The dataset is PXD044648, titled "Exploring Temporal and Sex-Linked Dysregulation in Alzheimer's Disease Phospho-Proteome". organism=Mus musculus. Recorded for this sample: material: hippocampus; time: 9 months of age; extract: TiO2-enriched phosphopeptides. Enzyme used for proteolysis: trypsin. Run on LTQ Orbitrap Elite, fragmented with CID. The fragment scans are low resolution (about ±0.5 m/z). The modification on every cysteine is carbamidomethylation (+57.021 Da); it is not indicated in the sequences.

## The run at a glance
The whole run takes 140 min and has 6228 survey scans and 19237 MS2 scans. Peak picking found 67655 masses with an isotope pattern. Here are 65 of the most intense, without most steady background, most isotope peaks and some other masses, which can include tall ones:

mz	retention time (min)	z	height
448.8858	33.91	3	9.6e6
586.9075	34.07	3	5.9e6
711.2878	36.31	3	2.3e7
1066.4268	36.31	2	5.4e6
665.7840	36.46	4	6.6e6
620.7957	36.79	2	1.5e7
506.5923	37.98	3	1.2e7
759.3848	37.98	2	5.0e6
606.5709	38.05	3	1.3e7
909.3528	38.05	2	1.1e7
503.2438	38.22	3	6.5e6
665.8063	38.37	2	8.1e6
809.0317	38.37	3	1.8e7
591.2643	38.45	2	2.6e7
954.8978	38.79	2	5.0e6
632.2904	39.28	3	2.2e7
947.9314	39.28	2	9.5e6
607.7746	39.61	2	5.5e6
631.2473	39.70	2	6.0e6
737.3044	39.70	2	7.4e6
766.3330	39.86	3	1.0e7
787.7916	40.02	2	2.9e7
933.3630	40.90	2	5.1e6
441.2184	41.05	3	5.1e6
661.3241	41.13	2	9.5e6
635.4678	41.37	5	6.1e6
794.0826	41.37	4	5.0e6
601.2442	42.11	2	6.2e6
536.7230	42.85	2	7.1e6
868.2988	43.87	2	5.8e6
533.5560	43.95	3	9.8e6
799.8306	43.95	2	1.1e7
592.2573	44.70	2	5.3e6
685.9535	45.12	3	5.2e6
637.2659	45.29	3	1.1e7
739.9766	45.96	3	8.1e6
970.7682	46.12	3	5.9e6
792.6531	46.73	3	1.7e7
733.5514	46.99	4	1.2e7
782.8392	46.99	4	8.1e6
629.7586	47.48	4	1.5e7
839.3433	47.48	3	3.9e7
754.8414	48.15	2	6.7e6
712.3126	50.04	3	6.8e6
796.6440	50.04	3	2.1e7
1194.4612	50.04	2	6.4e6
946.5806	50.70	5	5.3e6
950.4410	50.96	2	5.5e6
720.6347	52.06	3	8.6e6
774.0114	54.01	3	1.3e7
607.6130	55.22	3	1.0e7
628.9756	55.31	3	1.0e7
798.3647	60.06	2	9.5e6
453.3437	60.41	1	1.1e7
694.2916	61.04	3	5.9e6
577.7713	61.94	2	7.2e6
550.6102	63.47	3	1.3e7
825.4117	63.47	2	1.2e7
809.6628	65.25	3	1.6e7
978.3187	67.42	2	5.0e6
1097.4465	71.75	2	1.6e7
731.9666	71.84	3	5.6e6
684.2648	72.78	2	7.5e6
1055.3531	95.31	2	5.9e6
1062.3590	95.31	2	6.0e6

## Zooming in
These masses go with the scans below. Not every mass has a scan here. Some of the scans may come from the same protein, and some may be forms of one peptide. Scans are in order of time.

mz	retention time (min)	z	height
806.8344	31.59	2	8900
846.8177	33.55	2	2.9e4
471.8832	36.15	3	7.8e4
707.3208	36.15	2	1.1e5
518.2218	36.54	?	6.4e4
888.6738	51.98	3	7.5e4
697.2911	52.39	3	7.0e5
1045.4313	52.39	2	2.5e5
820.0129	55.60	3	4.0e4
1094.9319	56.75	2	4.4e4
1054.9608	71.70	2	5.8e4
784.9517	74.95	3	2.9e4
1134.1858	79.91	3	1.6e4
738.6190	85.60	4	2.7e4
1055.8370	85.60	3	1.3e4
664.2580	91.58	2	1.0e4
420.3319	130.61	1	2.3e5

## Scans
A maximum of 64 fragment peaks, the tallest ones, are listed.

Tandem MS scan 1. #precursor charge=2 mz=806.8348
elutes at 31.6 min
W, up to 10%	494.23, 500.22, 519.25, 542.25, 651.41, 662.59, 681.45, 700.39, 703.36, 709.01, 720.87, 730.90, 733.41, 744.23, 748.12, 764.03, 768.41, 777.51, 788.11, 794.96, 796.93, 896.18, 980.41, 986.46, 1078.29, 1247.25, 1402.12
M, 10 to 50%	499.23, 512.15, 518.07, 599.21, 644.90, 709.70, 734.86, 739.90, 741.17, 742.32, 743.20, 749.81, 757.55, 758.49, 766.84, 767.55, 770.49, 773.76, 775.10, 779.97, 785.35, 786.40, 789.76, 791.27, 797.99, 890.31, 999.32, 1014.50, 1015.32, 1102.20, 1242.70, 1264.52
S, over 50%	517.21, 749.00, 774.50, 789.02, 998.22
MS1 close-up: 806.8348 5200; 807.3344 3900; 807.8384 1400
Peptide: HDTSASTQST(+79.97)PASSR (confidence 55%); HDTSASTQS(+79.97)TPASSR (confidence 20%)
The fragments leave the site open.
Fragment matches, taking the likeliest candidate: b5-18 (494.23); b5 (512.15); y5 (517.21); y5 isotope (518.07); b6 (599.21); b7 (700.39); precursor-98^2+ (757.55); y7 (785.35); precursor-18^2+ (797.99); y8-17 (896.18); b10-98 (998.22); b10-98 isotope (999.32); y9 (1014.50); b10-18 (1078.29); b12-17 (1247.25); b12 (1264.52)

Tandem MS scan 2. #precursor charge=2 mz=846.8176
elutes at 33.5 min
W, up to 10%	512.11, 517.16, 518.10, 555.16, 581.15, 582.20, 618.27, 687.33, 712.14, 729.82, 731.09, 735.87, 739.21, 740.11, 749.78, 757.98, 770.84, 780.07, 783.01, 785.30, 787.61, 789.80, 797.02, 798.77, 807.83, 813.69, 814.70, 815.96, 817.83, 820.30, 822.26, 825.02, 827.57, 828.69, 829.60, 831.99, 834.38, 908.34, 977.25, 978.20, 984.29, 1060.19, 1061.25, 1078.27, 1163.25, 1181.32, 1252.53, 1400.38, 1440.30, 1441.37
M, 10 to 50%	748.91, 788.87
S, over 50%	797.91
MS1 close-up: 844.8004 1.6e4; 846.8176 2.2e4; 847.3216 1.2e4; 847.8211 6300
Peptide: HDTSAS(+79.97)TQS(+79.97)TPASSR (confidence 60%); HDTSAST(+79.97)QS(+79.97)TPASSR (confidence 25%); HDTSAS(+79.97)TQST(+79.97)PASSR (confidence 10%)
The fragments leave the site open.
Fragment matches, taking the likeliest candidate: y5 (517.16); y5 isotope (518.10); b6-98 (581.15); y6 (618.27); y7-98 (687.33); b7 (780.07); precursor-98^2+ (797.91); b9-98 (977.25); b9-98 isotope (978.20); b10-98 (1078.27)

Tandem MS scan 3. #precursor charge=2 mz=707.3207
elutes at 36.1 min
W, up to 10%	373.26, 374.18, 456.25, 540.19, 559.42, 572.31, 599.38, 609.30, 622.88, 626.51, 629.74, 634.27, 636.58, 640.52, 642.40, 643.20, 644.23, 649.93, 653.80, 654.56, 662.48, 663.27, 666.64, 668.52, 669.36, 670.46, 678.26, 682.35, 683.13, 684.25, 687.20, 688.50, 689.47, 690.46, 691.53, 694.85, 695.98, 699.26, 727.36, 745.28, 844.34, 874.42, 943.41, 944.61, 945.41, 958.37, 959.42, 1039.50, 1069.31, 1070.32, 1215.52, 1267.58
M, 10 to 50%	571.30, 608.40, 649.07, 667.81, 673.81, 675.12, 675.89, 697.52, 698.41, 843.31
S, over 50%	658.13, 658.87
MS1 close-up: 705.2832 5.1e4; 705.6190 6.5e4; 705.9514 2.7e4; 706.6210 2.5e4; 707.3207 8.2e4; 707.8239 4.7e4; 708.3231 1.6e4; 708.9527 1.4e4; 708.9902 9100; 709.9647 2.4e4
Peptide: VVKEDGVM(+15.99)S(+79.97)PEK (confidence 99%)
Fragment matches: y3 (373.26); y3 isotope (374.18); b4 (456.25); y4 (540.19); b5 (571.30); b5 isotope (572.31); y10^2+ (608.40); y11-18^2+ (649.07); y5 (687.20); y6-98 (688.50); b7 (727.36); y7-98 (745.28); y7 (843.31); y7 isotope (844.34); b8 (874.42); b9-98 (943.41); y8 (958.37); y8 isotope (959.42); y9-18 (1069.31); y10 (1215.52); b11 (1267.58)

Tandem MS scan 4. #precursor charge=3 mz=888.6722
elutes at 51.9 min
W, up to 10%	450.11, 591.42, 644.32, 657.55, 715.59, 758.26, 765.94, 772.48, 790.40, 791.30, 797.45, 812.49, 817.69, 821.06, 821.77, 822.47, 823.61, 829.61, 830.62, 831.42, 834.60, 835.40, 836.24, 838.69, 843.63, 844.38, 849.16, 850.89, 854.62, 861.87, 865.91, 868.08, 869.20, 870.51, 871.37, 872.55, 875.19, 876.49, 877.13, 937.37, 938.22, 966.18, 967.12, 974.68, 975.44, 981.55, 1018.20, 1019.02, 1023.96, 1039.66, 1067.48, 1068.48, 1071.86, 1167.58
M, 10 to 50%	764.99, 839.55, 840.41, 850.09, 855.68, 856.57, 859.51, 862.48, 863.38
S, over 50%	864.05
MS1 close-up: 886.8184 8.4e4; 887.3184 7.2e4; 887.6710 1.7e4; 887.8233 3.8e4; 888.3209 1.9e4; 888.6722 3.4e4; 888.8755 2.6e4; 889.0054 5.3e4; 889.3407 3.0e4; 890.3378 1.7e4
Peptide: ASATSLSGS(+79.97)DS(+79.97)ETEGKQPCSDDFK (confidence 30%); ASATSLSGS(+79.97)DSET(+79.97)EGKQPCSDDFK (confidence 15%); ASATSLSGS(+79.97)DSETEGKQPCS(+79.97)DDFK (confidence 10%); ASATSLSGSDS(+79.97)ET(+79.97)EGKQPCSDDFK (confidence 5%)
The fragments leave the site open.
Fragment matches, taking the likeliest candidate: b17-98^2+ (850.09); b10-98 (859.51); y7 (868.08); y7 isotope (869.20); y17^2+ (1023.96); y18^2+ (1067.48); y20^2+ (1167.58)

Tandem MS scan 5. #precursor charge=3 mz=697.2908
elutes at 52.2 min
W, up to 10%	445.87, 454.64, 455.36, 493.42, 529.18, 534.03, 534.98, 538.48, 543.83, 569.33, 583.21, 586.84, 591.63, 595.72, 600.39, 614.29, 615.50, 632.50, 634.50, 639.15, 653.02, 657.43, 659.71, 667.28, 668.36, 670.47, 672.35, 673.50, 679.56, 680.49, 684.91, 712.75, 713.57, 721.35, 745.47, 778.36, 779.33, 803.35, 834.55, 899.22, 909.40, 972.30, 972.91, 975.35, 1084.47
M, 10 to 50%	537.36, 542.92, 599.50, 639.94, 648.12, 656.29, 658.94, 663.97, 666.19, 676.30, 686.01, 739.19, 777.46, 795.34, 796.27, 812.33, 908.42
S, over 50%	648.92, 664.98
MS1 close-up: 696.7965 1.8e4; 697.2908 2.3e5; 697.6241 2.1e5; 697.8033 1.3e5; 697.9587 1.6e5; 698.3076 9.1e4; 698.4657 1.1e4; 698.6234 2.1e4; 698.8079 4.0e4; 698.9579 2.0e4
Peptide: NRDVEMGNS(+79.97)VIEENEM(+15.99)K (confidence 99%)
Fragment matches: b9-98^2+ (493.42); y4 (537.36); y4 isotope (538.48); b11-98^2+ (599.50); b5 (614.29); b11^2+ (648.12); b12-98^2+ (663.97); precursor-98^3+ (664.98); y12^2+ (739.19); b6 (745.47); b13^2+ (777.46); y6 (795.34); y6 isotope (796.27); y13^2+ (803.35); y7 (908.42); y7 isotope (909.40); b10-98 (1084.47)

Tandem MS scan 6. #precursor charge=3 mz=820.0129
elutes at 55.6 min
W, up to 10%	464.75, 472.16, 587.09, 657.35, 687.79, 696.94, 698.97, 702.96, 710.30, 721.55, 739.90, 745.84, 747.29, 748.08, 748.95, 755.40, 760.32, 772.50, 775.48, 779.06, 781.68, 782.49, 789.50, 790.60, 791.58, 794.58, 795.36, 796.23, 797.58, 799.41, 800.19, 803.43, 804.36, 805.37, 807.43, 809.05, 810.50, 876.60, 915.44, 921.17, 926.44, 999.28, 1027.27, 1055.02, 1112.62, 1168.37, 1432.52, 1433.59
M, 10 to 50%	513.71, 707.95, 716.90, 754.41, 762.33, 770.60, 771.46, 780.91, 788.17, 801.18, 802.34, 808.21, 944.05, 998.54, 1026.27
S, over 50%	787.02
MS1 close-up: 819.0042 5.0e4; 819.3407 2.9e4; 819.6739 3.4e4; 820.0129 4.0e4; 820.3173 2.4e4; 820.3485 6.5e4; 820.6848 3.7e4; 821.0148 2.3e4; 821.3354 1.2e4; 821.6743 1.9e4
Peptide: SFDLGSPKPGDETTPQGDS(+79.97)ADEK (confidence 98%)
Fragment matches: y9-98^2+ (464.75); y9^2+ (513.71); y13-98^2+ (687.79); b14-18^2+ (707.95); b14^2+ (716.90); precursor-98^3+ (787.02); y7 (801.18); b18^2+ (915.44); y18-98^2+ (921.17); y17^2+ (926.44); y19^2+ (998.54); y9 (1026.27); y9 isotope (1027.27); y20^2+ (1055.02); y21^2+ (1112.62); b14 (1432.52); b14 isotope (1433.59)

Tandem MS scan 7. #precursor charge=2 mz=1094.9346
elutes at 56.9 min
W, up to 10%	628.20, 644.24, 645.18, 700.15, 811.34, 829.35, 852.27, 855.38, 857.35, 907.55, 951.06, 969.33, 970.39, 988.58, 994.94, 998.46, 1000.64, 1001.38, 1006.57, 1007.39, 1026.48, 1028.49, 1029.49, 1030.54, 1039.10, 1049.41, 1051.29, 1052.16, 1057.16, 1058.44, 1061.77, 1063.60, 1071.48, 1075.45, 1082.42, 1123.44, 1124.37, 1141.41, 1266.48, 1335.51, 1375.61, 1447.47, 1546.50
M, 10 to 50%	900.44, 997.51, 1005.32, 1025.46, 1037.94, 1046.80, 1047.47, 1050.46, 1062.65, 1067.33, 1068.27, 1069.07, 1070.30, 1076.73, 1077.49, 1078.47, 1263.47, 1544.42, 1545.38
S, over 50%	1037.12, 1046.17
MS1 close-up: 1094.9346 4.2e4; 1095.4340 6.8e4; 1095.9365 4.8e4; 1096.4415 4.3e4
Peptide: NSSTGPTPDCS(+79.97)PPS(+79.97)PDTALK (confidence 85%)
Fragment matches: b7-17 (628.20); y6 (644.24); b7 (645.18); y7 (811.34); a9 (829.35); b9 (857.35); y16^2+ (900.44); y17^2+ (951.06); y9 (1005.32); precursor-98^2+ (1046.17); y13 or b15-98 (1544.42)

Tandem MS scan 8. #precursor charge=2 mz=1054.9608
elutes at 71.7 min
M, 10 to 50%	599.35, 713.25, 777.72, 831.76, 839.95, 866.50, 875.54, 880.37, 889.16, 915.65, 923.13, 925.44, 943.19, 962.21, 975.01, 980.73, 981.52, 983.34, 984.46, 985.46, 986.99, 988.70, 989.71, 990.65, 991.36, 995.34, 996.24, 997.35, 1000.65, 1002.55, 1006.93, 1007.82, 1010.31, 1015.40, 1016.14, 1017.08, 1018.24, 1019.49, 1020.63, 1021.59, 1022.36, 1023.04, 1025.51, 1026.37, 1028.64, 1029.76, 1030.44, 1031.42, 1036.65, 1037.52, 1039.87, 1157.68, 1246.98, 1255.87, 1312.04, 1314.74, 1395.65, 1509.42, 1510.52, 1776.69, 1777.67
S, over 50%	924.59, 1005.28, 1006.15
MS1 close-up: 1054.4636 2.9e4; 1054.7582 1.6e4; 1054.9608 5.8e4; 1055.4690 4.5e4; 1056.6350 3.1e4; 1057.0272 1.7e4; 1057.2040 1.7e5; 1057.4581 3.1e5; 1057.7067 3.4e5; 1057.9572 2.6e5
Peptide: EAAGGNDS(+79.97)SGATSPINPAVALE at M+1 (confidence 35%); EAAGGNDSS(+79.97)GATSPINPAVALE at M+1 (confidence 30%); EAAGGNDSSGATS(+79.97)PINPAVALE at M+1 (confidence 15%)
The fragments leave the site open.
Fragment matches, taking the likeliest candidate: y6 (599.35); y7 (713.25); b11 (997.35); precursor-98^2+ (1005.28); y10 (1010.31); y15-98 or b15 (1395.65); b16 (1509.42); b19 (1776.69); b19 isotope (1777.67)

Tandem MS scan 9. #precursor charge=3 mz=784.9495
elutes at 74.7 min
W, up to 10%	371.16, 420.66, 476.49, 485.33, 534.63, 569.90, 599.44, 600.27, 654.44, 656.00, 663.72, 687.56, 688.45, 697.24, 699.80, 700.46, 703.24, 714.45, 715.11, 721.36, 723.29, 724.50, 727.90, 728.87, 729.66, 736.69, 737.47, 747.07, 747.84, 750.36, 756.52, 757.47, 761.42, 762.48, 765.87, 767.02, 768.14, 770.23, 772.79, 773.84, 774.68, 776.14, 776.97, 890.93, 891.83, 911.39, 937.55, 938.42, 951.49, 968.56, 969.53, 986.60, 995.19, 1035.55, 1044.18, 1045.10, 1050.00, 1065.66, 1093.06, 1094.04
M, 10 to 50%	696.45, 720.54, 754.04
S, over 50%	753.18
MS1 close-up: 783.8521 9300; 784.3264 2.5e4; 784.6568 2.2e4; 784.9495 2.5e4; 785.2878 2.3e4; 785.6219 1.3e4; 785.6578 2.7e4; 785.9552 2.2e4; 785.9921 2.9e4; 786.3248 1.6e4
Peptide: unassigned

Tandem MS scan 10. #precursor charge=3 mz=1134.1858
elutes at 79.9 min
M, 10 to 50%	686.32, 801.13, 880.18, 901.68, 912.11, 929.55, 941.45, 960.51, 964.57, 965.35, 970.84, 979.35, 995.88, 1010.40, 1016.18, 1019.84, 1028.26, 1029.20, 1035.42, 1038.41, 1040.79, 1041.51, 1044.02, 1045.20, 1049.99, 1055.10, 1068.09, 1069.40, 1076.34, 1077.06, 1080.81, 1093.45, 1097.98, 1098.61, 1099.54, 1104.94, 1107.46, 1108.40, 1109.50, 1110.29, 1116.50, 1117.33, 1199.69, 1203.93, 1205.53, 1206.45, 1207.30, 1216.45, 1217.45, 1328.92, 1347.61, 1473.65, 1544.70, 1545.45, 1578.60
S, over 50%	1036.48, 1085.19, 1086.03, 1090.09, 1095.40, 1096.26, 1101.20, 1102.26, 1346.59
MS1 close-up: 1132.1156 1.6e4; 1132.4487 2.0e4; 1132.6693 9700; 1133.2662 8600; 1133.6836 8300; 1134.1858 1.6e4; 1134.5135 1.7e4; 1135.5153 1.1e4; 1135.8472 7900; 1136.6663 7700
Peptide: RDTSSNDINGGVEPTPSTVST(+79.97)PS(+79.97)PSADLLGLR (confidence 35%); RDTSSNDINGGVEPTPSTVS(+79.97)TPS(+79.97)PSADLLGLR (confidence 35%); RDTSSNDINGGVEPTPSTVST(+79.97)PSPS(+79.97)ADLLGLR (confidence 5%)
The fragments leave the site open.
Fragment matches, taking the likeliest candidate: y6 (686.32); y17^2+ (929.55); y9 (941.45); b19^2+ (964.57); y19^2+ (1028.26); y20-98^2+ (1044.02); b21-98^2+ (1049.99); y20^2+ or y21-98^2+ (1093.45); b22-98^2+ (1097.98); b21^2+ (1098.61); b11-18 (1099.54); precursor-98^3+ (1101.20); y23^2+ (1199.69); y11 (1205.53); y11 isotope (1206.45); b12 (1216.45); y13 (1473.65)

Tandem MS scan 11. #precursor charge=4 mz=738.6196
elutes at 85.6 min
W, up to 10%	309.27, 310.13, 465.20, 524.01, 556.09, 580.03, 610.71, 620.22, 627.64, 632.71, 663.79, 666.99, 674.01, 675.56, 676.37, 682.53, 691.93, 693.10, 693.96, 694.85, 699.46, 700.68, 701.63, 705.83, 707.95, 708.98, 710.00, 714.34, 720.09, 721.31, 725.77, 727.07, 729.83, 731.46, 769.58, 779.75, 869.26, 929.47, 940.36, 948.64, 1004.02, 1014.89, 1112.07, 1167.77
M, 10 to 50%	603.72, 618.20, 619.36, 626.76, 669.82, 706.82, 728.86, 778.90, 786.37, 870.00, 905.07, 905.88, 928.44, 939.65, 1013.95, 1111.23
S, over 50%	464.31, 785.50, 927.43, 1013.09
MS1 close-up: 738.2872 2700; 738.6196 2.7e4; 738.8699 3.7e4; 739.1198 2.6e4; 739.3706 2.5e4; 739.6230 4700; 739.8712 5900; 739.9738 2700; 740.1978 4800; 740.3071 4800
Peptide: RRGSGSVDET(+79.97)LFALPAASEPVIPSSAEK (confidence 45%); RRGSGS(+79.97)VDETLFALPAASEPVIPSSAEK (confidence 25%); RRGS(+79.97)GSVDETLFALPAASEPVIPSSAEK (confidence 25%)
The fragments leave the site open.
Fragment matches, taking the likeliest candidate: y9^2+ (464.31); b16^3+ (580.03); b17^3+ (603.72); y6 (618.20); y6 isotope (619.36); b18^3+ (632.71); b20-98^3+ or b19^3+ (675.56); y14^2+ (691.93); b13^2+ (728.86); y7 (731.46); b14^2+ (785.50); b17^2+ (905.07); y9 (927.43); y9 isotope (928.44); b18-18^2+ (939.65); b18^2+ (948.64); b19-18^2+ (1004.02); b19^2+ (1013.09); b21^2+ (1111.23)

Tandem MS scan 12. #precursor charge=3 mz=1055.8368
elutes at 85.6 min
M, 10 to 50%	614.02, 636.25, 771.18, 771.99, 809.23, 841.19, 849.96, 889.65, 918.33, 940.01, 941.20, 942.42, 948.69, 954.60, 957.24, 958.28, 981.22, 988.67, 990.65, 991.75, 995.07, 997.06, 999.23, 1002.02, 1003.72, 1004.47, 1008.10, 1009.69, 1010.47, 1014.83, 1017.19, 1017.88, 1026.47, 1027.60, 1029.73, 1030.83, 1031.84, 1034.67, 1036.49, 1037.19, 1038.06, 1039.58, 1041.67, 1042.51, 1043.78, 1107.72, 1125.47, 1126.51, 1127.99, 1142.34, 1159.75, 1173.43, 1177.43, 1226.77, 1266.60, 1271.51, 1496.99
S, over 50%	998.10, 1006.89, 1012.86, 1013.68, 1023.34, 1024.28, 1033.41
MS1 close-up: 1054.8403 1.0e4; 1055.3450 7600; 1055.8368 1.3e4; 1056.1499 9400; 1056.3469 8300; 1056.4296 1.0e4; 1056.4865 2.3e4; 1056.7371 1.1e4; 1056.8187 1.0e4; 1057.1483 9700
Peptide: DTSS(+79.97)NDINGGVEPTPSTVSTPSPSADLLGLR at M+1 (confidence 10%); DTS(+79.97)SNDINGGVEPTPSTVSTPSPSADLLGLR at M+1 (confidence 10%); DT(+79.97)SSNDINGGVEPTPSTVSTPSPSADLLGLR at M+1 (confidence 5%)
The fragments leave the site open.
Fragment matches, taking the likeliest candidate: y12^2+ (614.02); y19^2+ (948.69); y10-18 (1010.47); y20^2+ (1012.86); b10-17 (1024.28); y11-18 (1107.72); y11 (1125.47); y11 isotope (1126.51); y12 (1226.77)

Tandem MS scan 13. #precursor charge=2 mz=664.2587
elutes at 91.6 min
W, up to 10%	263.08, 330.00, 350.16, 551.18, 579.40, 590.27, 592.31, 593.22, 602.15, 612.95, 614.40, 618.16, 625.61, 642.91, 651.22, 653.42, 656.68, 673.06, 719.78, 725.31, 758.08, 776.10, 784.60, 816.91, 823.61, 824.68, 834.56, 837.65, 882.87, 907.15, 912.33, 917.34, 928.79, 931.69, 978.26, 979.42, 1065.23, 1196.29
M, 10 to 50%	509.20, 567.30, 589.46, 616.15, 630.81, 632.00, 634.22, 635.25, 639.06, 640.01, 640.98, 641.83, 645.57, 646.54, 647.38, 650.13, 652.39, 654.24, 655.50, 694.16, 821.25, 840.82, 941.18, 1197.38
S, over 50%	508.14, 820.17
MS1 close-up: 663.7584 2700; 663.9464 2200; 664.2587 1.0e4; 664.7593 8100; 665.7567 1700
Peptide: Y(+79.97)FENWSASMI (confidence 98%)
Fragment matches: y2 (263.08); y3 (350.16); y5 (508.14); y5 isotope (509.20); b4-18 (616.15); b4 (634.22); b4 isotope (635.25); precursor-18^2+ (655.50); y6 (694.16); b5 (820.17); b5 isotope (821.25); b6 (907.15); b7 (978.26); b8 (1065.23); b9 (1196.29)

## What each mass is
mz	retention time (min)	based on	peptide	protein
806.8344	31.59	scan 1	HDTSASTQST(+79.97)PASSR (uncertain)	Sptbn1, if the peptide is right
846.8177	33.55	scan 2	HDTSAS(+79.97)TQS(+79.97)TPASSR (site uncertain)	Sptbn1
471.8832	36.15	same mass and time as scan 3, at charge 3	VVKEDGVM(+15.99)S(+79.97)PEK	Rtn4
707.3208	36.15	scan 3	VVKEDGVM(+15.99)S(+79.97)PEK	Rtn4
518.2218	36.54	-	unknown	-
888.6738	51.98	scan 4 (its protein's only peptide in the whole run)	ASATSLSGS(+79.97)DS(+79.97)ETEGKQPCSDDFK (only a guess)	Cmtr1, if the peptide is right (rests on one peptide)
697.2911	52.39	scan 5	NRDVEMGNS(+79.97)VIEENEM(+15.99)K	Slc1a3
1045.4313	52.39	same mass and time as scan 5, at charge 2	NRDVEMGNS(+79.97)VIEENEM(+15.99)K	Slc1a3
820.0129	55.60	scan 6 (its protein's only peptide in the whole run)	SFDLGSPKPGDETTPQGDS(+79.97)ADEK	Kalrn (rests on one peptide)
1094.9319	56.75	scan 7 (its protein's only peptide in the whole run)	NSSTGPTPDCS(+79.97)PPS(+79.97)PDTALK	Anks1b (rests on one peptide)
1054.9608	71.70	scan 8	EAAGGNDS(+79.97)SGATSPINPAVALE at M+1 (only a guess)	L1cam, if the peptide is right
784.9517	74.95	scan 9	unknown	-
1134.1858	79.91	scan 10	RDTSSNDINGGVEPTPSTVST(+79.97)PS(+79.97)PSADLLGLR (only a guess)	Ap2a1, if the peptide is right
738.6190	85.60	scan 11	RRGSGSVDET(+79.97)LFALPAASEPVIPSSAEK (site uncertain)	Rtn4
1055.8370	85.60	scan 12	DTSS(+79.97)NDINGGVEPTPSTVSTPSPSADLLGLR at M+1 (only a guess)	Ap2a1, if the peptide is right
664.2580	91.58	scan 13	Y(+79.97)FENWSASMI	Mtco2
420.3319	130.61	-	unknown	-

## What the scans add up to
- Scans 3 and 11: 2 peptides of Reticulon-4 (Rtn4, Q99P72). These scans cover residues 162-189 and 336-347 of its 1162 residues.